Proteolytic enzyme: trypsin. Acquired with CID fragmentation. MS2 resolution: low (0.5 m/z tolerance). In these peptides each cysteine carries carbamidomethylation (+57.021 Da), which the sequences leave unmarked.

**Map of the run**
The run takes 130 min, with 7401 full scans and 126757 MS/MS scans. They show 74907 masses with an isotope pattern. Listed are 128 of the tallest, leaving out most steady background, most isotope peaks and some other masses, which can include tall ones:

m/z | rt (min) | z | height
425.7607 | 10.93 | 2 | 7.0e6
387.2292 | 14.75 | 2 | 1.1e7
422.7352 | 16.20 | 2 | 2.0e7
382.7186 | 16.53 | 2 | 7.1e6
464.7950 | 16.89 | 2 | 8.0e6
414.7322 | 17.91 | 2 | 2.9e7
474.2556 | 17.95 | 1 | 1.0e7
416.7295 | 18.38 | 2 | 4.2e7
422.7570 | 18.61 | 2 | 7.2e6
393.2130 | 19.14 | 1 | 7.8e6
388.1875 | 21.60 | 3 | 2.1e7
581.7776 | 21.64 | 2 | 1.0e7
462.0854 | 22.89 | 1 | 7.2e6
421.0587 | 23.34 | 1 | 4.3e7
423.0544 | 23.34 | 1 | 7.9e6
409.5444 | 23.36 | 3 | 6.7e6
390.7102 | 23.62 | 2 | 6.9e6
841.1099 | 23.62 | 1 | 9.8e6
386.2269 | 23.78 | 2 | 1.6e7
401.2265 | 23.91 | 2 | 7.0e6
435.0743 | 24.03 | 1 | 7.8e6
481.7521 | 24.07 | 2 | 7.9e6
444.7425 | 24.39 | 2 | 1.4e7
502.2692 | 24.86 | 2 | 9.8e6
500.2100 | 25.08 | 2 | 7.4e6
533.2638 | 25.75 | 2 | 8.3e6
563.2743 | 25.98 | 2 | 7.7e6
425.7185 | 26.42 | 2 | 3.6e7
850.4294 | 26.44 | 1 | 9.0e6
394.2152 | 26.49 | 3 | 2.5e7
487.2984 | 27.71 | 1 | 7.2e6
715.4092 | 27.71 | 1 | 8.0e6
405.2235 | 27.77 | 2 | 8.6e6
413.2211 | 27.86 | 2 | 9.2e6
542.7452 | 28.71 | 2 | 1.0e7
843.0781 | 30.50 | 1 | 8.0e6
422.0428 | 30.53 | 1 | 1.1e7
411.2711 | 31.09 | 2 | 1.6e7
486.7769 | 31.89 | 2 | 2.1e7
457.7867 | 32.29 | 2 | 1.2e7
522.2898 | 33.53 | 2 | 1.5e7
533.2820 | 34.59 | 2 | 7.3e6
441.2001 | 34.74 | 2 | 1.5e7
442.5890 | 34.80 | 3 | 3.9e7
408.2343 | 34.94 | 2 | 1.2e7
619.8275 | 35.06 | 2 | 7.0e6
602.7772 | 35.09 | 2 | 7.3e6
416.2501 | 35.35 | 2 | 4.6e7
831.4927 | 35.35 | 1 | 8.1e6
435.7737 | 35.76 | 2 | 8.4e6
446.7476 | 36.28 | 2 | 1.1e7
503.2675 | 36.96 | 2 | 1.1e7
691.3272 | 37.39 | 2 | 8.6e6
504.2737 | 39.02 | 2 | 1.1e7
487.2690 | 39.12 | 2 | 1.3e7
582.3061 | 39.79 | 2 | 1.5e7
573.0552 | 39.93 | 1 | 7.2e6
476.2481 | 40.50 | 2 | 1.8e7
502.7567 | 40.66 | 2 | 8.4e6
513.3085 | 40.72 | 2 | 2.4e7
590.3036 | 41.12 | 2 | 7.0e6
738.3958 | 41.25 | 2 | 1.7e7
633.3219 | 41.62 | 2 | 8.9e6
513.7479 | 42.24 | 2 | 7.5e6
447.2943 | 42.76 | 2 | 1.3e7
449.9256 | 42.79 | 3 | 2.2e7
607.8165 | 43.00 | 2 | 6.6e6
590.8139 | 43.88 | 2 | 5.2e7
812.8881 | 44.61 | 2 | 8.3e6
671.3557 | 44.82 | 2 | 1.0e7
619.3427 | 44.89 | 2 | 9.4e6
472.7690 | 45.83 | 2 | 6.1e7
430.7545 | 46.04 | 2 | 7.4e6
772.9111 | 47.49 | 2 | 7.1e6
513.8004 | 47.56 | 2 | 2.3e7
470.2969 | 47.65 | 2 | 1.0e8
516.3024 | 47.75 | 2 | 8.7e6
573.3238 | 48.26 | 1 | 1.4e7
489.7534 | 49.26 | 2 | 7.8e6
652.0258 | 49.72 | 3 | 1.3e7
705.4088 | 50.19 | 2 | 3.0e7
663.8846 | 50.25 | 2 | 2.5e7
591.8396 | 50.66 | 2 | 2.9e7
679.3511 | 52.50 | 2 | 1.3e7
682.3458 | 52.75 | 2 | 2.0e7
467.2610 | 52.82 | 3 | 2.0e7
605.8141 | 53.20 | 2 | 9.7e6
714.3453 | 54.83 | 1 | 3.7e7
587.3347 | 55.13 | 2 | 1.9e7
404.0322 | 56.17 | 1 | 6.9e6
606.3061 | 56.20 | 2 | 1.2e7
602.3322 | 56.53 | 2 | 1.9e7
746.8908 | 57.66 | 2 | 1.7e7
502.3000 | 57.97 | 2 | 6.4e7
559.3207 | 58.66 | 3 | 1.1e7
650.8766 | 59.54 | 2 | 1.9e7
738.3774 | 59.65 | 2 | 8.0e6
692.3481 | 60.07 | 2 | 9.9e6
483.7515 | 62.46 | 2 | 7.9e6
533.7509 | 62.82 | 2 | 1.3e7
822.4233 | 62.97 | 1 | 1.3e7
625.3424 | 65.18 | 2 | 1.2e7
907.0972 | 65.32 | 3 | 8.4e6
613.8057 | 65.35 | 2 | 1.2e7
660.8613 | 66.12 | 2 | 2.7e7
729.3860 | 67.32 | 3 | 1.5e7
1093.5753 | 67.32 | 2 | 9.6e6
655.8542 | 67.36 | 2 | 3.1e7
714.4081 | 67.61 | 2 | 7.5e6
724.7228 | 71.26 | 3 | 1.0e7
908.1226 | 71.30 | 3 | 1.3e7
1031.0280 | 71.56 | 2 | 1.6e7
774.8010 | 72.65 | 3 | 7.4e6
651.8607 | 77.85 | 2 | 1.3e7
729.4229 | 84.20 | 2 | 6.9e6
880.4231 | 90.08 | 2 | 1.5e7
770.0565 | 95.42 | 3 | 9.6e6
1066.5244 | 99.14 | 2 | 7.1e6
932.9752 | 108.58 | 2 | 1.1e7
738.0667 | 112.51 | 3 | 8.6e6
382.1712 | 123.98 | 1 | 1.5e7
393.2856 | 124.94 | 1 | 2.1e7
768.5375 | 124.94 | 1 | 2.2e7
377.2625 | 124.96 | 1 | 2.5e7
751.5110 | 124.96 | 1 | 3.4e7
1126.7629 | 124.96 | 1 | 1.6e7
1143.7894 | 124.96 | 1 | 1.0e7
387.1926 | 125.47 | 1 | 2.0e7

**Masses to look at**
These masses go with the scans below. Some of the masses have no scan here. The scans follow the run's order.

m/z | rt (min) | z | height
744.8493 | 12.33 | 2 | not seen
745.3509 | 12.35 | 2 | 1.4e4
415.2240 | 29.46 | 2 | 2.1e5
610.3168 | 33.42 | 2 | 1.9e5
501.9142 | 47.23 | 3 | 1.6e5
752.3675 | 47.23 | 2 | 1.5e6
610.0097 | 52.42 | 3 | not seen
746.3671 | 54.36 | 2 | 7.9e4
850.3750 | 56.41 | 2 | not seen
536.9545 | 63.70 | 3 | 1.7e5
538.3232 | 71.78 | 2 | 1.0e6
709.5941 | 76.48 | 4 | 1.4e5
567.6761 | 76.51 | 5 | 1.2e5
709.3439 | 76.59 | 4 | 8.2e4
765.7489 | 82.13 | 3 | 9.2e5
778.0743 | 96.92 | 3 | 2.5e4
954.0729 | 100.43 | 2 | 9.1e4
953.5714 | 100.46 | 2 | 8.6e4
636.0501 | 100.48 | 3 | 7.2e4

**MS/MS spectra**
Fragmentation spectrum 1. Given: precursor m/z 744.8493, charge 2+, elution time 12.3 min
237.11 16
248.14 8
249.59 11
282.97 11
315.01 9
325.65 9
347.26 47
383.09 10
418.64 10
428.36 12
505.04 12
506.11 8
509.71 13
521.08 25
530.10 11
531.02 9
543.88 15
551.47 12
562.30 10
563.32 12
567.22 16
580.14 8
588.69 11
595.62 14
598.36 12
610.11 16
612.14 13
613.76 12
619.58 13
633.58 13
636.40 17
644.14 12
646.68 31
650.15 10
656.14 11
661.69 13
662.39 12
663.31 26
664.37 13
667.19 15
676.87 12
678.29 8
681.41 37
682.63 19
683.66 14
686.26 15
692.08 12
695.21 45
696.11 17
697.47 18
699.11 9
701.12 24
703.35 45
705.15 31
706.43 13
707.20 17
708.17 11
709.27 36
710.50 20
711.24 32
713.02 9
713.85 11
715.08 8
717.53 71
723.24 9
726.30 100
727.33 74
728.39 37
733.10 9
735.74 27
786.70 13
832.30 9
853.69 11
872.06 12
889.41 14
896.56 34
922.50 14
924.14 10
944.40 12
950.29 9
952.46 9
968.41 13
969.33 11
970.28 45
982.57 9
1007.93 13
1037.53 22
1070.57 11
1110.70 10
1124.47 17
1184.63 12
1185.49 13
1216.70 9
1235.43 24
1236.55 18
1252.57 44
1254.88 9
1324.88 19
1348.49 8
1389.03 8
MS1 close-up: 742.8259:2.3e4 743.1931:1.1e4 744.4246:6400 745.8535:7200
Top hit: HVQSDSNTVSEGTK [99%]
Labelled peaks: 237.11: b(2), 248.14: y(2), 347.26: b(3)-H2O, 521.08: y(5), 567.22: b(5), 636.40: b(6)-H2O, 735.74: precursor-H2O++, 922.50: y(9), 968.41: b(9), 1037.53: y(10) or b(10)-H2O, 1124.47: y(11), 1184.63: b(11), 1252.57: y(12)

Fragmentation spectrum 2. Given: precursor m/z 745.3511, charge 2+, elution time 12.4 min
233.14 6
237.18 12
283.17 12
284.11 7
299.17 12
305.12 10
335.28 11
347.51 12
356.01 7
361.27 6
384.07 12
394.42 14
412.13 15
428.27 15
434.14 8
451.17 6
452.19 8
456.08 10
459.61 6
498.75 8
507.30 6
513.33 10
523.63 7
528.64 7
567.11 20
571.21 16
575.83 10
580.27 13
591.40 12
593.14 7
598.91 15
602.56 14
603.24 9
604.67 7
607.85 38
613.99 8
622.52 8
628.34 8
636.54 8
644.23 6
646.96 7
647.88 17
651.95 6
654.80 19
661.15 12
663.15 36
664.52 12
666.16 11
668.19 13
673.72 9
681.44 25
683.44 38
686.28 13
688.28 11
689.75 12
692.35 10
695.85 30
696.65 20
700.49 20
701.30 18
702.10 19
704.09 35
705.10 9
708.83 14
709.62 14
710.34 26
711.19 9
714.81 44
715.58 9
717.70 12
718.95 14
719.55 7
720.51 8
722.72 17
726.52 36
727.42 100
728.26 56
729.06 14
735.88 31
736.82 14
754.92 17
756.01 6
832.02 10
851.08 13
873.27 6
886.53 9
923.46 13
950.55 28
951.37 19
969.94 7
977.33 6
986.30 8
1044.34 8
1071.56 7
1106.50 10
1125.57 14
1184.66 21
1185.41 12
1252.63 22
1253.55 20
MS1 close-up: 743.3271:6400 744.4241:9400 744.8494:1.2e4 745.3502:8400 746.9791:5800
Top hit: HVQSDSNTVSEGTK with an M+1 precursor [35%]
Labelled peaks: 237.18: b(2), 305.12: y(3), 361.27: y(7)++, 434.14: y(4) or b(4)-H2O, 452.19: b(4), 567.11: b(5), 735.88: precursor-H2O++, 950.55: b(9)-H2O, 951.37: b(9)-H2O isotope, 1184.66: b(11), 1252.63: y(12), 1253.55: y(12) isotope

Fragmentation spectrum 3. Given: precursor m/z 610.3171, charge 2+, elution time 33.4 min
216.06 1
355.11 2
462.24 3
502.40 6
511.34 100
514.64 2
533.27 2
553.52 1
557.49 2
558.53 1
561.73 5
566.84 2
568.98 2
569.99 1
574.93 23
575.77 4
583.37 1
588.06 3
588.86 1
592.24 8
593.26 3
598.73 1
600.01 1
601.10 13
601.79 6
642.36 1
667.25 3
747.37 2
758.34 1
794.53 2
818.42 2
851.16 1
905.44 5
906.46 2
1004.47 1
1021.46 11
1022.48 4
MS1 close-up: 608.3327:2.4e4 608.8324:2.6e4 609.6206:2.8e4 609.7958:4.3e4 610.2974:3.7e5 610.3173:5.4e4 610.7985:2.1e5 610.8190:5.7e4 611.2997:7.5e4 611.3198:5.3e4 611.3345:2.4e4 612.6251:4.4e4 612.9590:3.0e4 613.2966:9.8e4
Top hit: TNVSADVASTVR [99%]
Labelled peaks: 462.24: y(4), 533.27: y(5), 601.10: precursor-H2O++, 758.34: b(8), 905.44: y(9), 906.46: y(9) isotope

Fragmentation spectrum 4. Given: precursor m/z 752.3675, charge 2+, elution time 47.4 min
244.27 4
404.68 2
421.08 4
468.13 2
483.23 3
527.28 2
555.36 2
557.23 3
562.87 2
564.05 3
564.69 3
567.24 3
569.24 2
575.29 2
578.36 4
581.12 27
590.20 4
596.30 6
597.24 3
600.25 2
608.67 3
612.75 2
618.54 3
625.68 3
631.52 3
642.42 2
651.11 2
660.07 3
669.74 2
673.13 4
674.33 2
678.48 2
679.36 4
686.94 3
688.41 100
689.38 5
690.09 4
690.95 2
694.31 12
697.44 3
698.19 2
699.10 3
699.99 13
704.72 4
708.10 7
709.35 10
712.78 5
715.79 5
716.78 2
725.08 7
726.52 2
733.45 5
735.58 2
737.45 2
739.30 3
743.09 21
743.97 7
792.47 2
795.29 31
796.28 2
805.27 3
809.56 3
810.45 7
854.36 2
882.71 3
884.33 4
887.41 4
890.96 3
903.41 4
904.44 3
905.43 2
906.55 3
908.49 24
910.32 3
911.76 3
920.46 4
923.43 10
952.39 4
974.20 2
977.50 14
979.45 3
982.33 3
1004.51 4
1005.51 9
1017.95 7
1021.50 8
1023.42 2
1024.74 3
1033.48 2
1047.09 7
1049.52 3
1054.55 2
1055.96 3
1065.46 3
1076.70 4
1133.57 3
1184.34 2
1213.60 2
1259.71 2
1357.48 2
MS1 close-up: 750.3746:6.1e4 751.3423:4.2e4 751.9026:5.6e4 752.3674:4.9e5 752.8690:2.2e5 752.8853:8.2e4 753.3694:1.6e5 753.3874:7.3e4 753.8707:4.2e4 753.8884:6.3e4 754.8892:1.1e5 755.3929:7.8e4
Top hit: GAPEQIITLCNCK [99%]
Labelled peaks: 421.08: y(3), 483.23: b(5), 578.36: b(6)-H2O, 581.12: y(4), 596.30: b(6), 597.24: b(6) isotope, 688.41: y(11)++, 694.31: y(5), 709.35: b(7), 743.09: precursor-H2O++, 792.47: b(8)-H2O, 795.29: y(6), 796.28: y(6) isotope, 810.45: b(8), 906.55: b(9)-NH3, 908.49: y(7), 923.43: b(9), 1004.51: y(8)-NH3, 1021.50: y(8), 1065.46: b(10)-H2O

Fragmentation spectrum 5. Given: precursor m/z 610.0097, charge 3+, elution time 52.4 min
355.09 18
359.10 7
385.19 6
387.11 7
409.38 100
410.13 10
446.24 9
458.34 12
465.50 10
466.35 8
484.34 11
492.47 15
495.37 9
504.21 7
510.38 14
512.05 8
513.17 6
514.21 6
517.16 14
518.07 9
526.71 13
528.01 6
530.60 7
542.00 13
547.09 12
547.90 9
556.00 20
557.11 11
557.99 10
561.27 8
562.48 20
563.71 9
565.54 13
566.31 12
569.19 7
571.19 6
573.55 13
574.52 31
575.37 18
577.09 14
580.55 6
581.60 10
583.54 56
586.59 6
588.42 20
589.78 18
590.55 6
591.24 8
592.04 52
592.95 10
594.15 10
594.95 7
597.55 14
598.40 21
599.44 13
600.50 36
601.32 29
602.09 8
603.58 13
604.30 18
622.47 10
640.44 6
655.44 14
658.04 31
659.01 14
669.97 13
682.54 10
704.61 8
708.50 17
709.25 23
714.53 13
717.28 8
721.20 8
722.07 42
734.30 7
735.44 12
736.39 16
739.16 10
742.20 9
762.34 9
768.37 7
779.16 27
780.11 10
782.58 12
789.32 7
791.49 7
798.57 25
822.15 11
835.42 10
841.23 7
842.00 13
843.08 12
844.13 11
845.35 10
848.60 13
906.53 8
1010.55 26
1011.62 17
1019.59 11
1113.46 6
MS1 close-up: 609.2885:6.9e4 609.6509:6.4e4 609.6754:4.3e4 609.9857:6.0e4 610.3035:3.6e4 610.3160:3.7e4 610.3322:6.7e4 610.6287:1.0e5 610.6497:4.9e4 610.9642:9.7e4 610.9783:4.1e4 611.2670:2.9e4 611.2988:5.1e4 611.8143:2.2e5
Top hit: AAQEIALAELPPTHPIR with an M+1 precursor [99%]
Labelled peaks: 385.19: y(3), 409.38: y(7)++, 504.21: y(4)-H2O, 530.60: y(9)++, 622.47: y(11)++, 658.04: y(12)++, 714.53: y(13)++, 722.07: b(14)++, 768.37: b(8), 779.16: y(14)++, 1010.55: b(10), 1011.62: b(10) isotope

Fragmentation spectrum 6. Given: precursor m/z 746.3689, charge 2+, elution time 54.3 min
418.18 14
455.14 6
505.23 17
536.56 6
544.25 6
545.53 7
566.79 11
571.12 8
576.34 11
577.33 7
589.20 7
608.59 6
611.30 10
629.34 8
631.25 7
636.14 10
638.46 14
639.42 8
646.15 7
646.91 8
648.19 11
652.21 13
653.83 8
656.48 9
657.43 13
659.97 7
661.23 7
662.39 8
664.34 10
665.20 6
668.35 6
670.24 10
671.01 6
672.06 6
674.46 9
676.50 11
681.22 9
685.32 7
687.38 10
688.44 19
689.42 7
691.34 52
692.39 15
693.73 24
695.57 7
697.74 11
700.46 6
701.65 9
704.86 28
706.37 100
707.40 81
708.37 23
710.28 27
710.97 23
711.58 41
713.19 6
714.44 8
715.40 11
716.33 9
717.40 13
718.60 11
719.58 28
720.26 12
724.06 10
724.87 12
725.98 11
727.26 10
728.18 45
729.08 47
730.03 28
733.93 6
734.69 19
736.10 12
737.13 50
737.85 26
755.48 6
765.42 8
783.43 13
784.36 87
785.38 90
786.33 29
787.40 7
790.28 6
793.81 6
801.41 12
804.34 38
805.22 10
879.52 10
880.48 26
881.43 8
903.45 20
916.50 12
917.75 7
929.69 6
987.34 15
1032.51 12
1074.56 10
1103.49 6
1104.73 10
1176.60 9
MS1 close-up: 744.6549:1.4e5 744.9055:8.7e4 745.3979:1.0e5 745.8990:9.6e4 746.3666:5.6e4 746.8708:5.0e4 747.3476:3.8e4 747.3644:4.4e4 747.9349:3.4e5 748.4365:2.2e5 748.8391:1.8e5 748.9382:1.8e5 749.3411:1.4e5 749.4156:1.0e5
Top hit: STSLAEVLDASNER [99%]
Labelled peaks: 418.18: y(3), 505.23: y(4), 576.34: y(5), 589.20: b(6), 688.44: b(7), 689.42: b(7) isotope, 691.34: y(6), 692.39: y(6) isotope, 737.13: precursor-H2O++, 783.43: b(8)-H2O, 801.41: b(8), 804.34: y(7), 805.22: y(7) isotope, 903.45: y(8), 916.50: b(9), 1032.51: y(9), 1074.56: b(11), 1103.49: y(10)

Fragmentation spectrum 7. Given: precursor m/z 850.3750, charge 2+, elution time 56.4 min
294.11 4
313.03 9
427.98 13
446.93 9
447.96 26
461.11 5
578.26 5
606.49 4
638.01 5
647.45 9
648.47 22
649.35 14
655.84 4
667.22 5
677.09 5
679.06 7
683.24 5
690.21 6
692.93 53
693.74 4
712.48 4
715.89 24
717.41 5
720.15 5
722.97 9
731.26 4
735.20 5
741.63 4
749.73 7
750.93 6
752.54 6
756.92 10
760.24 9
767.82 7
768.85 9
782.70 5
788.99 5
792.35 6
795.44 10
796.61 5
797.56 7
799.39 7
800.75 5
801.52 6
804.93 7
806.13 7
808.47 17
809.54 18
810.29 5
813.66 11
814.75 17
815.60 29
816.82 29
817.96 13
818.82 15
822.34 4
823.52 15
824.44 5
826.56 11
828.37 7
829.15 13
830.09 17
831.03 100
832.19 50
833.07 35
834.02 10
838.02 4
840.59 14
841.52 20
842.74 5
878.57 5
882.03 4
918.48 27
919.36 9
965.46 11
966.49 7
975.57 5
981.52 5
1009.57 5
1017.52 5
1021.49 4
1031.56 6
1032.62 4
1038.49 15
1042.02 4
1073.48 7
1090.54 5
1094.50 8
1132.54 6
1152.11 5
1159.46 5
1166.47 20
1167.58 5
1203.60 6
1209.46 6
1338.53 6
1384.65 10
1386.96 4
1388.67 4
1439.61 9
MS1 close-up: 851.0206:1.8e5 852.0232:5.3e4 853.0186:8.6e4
Top hit: FLTEDEFQDDAVDR [90%]
Labelled peaks: 578.26: a(5), 690.21: y(6), 717.41: b(6)-H2O, 735.20: b(6), 841.52: precursor-H2O++, 965.46: y(8), 966.49: y(8) isotope, 1094.50: y(9), 1209.46: y(10), 1338.53: y(11), 1439.61: y(12)

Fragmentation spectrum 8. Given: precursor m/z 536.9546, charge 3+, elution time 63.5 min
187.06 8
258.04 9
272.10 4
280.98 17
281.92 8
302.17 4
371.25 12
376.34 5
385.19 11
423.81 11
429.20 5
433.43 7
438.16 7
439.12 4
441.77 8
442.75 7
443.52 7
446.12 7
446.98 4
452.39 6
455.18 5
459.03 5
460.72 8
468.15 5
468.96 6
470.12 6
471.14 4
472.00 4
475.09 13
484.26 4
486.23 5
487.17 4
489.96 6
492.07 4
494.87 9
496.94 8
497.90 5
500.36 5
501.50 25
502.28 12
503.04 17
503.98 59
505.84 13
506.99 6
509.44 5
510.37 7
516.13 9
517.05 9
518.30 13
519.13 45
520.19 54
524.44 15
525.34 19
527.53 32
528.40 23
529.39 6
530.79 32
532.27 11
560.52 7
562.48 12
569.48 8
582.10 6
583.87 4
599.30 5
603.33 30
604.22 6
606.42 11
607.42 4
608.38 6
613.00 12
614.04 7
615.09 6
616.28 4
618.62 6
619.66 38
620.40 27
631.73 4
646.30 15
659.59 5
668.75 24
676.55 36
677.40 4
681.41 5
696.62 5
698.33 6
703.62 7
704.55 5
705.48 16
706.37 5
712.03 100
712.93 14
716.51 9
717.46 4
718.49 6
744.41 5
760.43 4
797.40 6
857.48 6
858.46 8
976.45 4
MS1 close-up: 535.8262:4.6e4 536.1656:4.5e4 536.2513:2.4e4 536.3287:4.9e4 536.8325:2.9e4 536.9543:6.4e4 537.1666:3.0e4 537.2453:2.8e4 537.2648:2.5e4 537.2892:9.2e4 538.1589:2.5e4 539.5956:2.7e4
Top hit: GEALDLQHAAAFLPR [99%]
Labelled peaks: 187.06: b(2), 258.04: b(3), 272.10: y(2), 371.25: b(4), 385.19: y(3), 423.81: b(8)-H2O++, 475.09: y(13)+++, 486.23: b(5), 494.87: b(10)-H2O++, 503.98: b(10)++, 505.84: y(9)++, 518.30: y(14)+++, 532.27: y(4), 562.48: y(10)++, 599.30: b(6), 603.33: y(5), 604.22: y(5) isotope, 613.00: b(12)++, 619.66: y(11)++, 676.55: y(12)++, 712.03: y(13)++

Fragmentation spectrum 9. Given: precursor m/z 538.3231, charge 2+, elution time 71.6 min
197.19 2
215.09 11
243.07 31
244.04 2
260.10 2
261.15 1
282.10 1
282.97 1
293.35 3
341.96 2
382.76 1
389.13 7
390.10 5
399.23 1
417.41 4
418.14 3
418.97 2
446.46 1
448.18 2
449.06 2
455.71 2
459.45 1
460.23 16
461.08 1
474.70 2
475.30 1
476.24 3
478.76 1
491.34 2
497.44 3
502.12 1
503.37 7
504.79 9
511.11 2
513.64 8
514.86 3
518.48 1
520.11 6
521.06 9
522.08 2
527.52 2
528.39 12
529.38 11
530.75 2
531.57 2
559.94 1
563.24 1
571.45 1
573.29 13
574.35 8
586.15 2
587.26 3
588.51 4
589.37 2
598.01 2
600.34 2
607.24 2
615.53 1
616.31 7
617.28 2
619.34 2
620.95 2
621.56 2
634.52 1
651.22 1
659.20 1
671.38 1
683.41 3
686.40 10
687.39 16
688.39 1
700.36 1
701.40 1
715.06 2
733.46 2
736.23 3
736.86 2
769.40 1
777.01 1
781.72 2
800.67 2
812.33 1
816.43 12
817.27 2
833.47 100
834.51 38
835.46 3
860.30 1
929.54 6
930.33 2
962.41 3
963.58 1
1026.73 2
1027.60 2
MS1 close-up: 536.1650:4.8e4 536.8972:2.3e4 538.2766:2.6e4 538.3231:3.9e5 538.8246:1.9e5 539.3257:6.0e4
Top hit: LEFLLAELK [99%]
Labelled peaks: 215.09: a(2), 243.07: b(2), 260.10: y(2), 389.13: y(3), 417.41: y(7)++, 460.23: y(4), 461.08: y(4) isotope, 503.37: b(4), 573.29: y(5), 616.31: b(5), 617.28: b(5) isotope, 686.40: y(6), 687.39: b(6), 688.39: b(6) isotope, 816.43: b(7), 817.27: b(7) isotope, 833.47: y(7), 834.51: y(7) isotope, 929.54: b(8)

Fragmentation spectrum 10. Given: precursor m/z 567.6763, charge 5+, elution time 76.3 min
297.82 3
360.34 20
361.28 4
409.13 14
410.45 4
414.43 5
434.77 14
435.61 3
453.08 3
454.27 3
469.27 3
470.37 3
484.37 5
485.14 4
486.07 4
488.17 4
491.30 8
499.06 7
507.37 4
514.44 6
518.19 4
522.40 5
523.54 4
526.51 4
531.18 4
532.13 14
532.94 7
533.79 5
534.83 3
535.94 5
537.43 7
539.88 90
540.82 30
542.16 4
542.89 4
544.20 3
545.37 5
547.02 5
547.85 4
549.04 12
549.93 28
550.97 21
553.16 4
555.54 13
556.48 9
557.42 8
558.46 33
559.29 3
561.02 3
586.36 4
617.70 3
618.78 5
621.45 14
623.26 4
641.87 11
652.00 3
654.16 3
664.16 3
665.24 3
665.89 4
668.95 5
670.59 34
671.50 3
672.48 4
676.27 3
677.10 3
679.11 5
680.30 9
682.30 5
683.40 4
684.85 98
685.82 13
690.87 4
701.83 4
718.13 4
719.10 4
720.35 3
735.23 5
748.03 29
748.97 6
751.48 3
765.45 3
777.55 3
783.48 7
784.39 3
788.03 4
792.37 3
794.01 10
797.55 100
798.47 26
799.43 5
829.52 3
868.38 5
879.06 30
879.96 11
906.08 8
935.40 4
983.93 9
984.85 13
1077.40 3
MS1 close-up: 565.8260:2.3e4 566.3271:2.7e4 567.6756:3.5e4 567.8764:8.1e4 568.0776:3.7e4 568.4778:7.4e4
Top hit: VGDALEFVHHEMEVYPLWLCPHR [99%]
Labelled peaks: 409.13: y(3), 434.77: y(6)++, 491.30: y(7)++, 532.13: b(14)+++, 539.88: y(8)++, 621.45: y(9)++, 682.30: y(5), 748.03: b(13)++, 794.01: y(18)+++, 797.55: b(14)++, 868.38: y(6), 879.06: b(15)++, 983.93: b(17)++

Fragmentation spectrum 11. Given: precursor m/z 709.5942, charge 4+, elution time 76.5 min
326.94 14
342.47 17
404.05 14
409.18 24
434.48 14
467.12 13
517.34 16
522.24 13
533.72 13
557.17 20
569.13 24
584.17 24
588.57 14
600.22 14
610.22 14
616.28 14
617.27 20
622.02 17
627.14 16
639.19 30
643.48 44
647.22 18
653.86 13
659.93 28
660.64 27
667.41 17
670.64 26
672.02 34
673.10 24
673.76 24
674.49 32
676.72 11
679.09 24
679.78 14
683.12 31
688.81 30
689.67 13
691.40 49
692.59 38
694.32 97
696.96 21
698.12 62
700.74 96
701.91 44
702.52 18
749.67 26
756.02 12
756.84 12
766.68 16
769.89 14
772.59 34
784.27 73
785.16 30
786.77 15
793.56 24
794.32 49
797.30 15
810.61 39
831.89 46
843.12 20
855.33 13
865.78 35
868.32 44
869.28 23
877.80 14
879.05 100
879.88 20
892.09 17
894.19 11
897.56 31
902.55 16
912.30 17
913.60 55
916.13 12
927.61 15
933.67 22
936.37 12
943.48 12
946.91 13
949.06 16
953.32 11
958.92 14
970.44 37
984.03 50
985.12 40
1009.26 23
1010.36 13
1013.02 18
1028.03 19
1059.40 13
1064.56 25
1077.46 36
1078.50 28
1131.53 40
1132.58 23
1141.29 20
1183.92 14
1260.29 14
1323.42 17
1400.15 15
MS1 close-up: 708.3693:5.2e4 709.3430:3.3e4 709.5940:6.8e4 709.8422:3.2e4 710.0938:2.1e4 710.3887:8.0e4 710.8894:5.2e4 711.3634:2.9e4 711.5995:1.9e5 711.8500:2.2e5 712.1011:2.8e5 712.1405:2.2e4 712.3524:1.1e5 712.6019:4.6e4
Top hit: VGDALEFVHHEMEVYPLWLCPHR with an M+1 precursor [99%]
Labelled peaks: 409.18: y(3), 569.13: y(4), 674.49: b(12)-H2O++, 683.12: b(12)++, 797.30: b(14)++, 865.78: y(13)++, 868.32: y(6), 869.28: y(6) isotope, 879.05: b(15)++, 927.61: b(16)++, 984.03: b(17)++, 1077.46: b(18)++

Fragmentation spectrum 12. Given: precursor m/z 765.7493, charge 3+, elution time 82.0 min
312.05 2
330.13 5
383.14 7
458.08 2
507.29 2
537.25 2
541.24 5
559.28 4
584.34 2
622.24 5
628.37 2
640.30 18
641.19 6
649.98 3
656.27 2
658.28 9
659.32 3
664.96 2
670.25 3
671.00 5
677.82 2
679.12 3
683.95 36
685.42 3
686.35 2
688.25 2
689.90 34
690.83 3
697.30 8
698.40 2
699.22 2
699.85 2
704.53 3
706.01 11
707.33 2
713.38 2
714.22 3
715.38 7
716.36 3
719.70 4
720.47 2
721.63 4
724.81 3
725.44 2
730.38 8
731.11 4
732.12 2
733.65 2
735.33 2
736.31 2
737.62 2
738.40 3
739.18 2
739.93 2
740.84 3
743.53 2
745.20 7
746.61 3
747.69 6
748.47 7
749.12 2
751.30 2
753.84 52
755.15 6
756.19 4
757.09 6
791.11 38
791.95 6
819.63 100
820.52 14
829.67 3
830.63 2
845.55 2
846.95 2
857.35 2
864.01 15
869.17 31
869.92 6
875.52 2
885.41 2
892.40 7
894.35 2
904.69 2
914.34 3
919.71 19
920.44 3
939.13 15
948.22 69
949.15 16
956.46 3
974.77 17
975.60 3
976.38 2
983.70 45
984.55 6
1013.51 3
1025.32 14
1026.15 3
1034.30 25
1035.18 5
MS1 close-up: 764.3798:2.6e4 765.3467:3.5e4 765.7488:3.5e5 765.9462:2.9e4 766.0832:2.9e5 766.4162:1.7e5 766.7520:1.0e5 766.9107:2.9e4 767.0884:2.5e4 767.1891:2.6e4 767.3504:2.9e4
Top hit: DLTAGTVGGIANLVVGHPFDTIK [99%]
Labelled peaks: 330.13: b(3), 559.28: b(6), 640.30: b(7)-H2O, 641.19: b(7)-H2O isotope, 658.28: b(7), 659.32: b(7) isotope, 689.90: y(21)+++, 706.01: y(13)++, 715.38: b(8), 716.36: b(8) isotope, 791.11: y(15)++, 819.63: y(16)++, 869.17: y(17)++, 885.41: b(10), 919.71: y(18)++, 939.13: y(19)-H2O++, 948.22: y(19)++, 956.46: b(11), 974.77: y(20)-H2O++, 983.70: y(20)++, 1013.51: y(9), 1025.32: y(21)-H2O++, 1034.30: y(21)++

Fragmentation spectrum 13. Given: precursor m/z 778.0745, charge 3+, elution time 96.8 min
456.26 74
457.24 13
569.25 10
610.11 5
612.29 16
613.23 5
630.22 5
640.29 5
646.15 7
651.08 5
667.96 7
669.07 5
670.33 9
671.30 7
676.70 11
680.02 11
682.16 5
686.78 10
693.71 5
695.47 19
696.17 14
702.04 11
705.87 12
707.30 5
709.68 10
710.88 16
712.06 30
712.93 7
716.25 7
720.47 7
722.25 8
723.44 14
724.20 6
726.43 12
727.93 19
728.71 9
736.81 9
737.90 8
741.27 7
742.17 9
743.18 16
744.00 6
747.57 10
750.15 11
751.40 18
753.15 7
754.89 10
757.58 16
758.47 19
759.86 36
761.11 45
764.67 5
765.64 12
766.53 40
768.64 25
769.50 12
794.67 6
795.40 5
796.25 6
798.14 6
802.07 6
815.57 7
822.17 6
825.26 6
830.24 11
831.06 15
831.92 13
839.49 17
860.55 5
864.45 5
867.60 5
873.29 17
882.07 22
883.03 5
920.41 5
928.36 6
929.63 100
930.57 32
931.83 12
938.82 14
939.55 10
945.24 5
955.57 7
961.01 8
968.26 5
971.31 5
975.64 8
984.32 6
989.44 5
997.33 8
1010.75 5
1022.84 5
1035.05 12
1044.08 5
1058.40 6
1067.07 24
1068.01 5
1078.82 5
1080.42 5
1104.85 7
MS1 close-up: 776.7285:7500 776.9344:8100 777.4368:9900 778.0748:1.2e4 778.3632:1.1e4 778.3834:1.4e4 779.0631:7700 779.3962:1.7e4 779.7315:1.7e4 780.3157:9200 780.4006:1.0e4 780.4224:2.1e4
Top hit: VVPFIGAMGGDLDFLETLPSPR with an M+1 precursor [70%]
Labelled peaks: 456.26: y(4), 457.24: y(4) isotope, 569.25: y(5), 670.33: y(6), 702.04: y(12)++, 882.07: b(17)++, 929.63: b(10) or b(18)-H2O++, 938.82: b(18)++, 1067.07: y(20)++

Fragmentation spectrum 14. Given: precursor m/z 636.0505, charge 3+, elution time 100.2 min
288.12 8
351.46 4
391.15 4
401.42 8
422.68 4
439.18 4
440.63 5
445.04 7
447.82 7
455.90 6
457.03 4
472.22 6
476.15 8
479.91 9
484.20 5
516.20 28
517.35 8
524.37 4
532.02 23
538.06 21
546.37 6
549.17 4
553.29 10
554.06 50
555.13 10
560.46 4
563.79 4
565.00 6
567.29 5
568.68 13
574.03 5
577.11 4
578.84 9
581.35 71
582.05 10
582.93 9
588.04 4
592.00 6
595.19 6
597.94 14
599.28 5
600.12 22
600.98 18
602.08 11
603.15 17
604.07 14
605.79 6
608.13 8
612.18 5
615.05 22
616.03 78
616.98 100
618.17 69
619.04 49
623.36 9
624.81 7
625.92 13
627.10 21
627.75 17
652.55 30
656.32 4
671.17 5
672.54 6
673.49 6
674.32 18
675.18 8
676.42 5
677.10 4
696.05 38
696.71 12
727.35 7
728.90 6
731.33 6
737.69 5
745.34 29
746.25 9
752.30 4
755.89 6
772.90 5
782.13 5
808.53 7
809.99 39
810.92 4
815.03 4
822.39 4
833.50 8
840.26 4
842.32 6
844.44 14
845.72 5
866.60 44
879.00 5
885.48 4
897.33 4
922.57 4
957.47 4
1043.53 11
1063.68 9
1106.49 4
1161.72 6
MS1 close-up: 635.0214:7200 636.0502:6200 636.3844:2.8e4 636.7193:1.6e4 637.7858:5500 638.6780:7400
Top hit: LPTLPNSLLLVAASDLLR [98%]
Labelled peaks: 288.12: y(2), 516.20: y(4), 517.35: y(4) isotope, 532.02: b(10)++, 581.35: b(11)++, 603.15: y(5), 616.98: b(12)++, 652.55: b(13)++, 656.32: y(6)-H2O, 674.32: y(6), 675.18: y(6) isotope, 696.05: b(14)++, 727.35: y(7)-H2O, 745.34: y(7), 746.25: y(7) isotope, 809.99: b(16)++, 844.44: y(8), 866.60: b(17)++, 957.47: y(9), 1161.72: b(11)

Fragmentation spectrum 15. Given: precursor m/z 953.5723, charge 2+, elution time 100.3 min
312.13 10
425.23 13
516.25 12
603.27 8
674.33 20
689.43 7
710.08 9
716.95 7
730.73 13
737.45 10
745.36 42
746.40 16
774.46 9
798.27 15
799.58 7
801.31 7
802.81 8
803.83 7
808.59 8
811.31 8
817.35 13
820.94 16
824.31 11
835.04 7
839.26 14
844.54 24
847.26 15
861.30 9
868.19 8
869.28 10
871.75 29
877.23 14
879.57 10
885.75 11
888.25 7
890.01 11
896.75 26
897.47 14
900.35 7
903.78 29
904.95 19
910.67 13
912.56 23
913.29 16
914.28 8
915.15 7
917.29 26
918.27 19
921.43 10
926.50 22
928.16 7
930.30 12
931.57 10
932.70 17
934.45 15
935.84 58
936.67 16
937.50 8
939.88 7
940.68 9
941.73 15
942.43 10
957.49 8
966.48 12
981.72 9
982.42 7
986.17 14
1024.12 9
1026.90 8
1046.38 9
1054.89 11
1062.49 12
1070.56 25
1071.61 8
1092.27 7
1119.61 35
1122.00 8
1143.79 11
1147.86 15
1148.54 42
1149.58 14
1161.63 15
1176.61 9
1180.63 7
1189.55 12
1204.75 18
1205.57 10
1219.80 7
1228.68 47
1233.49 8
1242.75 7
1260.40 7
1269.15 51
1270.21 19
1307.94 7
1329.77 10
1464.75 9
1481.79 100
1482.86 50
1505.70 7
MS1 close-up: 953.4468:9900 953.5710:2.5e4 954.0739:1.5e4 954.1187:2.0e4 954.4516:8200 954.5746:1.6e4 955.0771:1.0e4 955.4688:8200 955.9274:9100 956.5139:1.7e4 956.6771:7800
Same neutral mass as scan 14, in a different charge state and at about the same time. Recurring here: scan 14's b(11), y(4), y(5), y(6), y(7), y(8) and y(9).
Top hit: LPTLPNSLLLVAASDLLR [99%]
Labelled peaks: 312.13: b(3), 425.23: b(4), 516.25: y(4), 603.27: y(5), 674.33: y(6), 745.36: y(7), 746.40: y(7) isotope, 844.54: y(8), 931.57: b(9)-H2O, 957.49: y(9), 1062.49: b(10), 1070.56: y(10), 1071.61: y(10) isotope, 1161.63: b(11), 1204.75: a(12), 1464.75: y(14)-NH3, 1481.79: y(14), 1482.86: y(14) isotope, 1505.70: b(15)

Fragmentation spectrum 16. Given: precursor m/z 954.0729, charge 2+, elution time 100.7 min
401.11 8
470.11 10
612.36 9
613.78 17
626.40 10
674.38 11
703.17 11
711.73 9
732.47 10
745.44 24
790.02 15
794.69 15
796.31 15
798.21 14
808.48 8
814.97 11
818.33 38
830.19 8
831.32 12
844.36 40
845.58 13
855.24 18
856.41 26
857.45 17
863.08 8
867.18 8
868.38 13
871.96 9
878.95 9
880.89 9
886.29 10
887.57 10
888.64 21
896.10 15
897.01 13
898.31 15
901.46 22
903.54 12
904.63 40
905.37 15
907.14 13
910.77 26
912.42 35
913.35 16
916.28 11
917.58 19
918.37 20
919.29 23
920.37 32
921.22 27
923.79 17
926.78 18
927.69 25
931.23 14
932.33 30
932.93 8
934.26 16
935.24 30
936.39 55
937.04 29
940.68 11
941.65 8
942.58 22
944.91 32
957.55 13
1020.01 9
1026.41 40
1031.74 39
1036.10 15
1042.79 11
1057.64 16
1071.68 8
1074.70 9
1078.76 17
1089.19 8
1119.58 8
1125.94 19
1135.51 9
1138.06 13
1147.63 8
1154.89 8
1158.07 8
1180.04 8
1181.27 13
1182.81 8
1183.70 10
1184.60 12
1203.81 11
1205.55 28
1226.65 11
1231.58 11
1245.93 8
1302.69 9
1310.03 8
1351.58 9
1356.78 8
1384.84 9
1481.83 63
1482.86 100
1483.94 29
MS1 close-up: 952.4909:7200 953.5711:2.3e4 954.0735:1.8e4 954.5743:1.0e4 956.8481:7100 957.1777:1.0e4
Top hit: LPTLPNSLLLVAASDLLR with an M+1 precursor [99%]
Labelled peaks: 401.11: y(3), 674.38: y(6), 745.44: y(7), 808.48: a(8), 818.33: b(8)-H2O, 844.36: y(8), 944.91: precursor-H2O++, 957.55: y(9), 1183.70: y(11), 1384.84: y(13), 1481.83: y(14)

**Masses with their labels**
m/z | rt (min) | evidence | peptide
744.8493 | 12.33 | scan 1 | HVQSDSNTVSEGTK
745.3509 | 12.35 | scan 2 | HVQSDSNTVSEGTK with an M+1 precursor (only a guess)
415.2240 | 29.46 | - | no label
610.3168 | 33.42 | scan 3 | TNVSADVASTVR
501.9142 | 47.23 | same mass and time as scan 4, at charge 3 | GAPEQIITLCNCK
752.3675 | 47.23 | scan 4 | GAPEQIITLCNCK
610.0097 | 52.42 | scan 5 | AAQEIALAELPPTHPIR with an M+1 precursor
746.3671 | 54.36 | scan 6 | STSLAEVLDASNER
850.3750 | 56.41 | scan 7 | FLTEDEFQDDAVDR
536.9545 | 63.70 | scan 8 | GEALDLQHAAAFLPR
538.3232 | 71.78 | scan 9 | LEFLLAELK
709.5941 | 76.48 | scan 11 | VGDALEFVHHEMEVYPLWLCPHR with an M+1 precursor
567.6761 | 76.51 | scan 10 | VGDALEFVHHEMEVYPLWLCPHR
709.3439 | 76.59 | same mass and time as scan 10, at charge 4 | VGDALEFVHHEMEVYPLWLCPHR
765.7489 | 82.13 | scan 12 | DLTAGTVGGIANLVVGHPFDTIK
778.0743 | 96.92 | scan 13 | VVPFIGAMGGDLDFLETLPSPR with an M+1 precursor (uncertain)
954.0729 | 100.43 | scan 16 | LPTLPNSLLLVAASDLLR with an M+1 precursor
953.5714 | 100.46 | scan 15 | LPTLPNSLLLVAASDLLR
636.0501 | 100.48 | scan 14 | LPTLPNSLLLVAASDLLR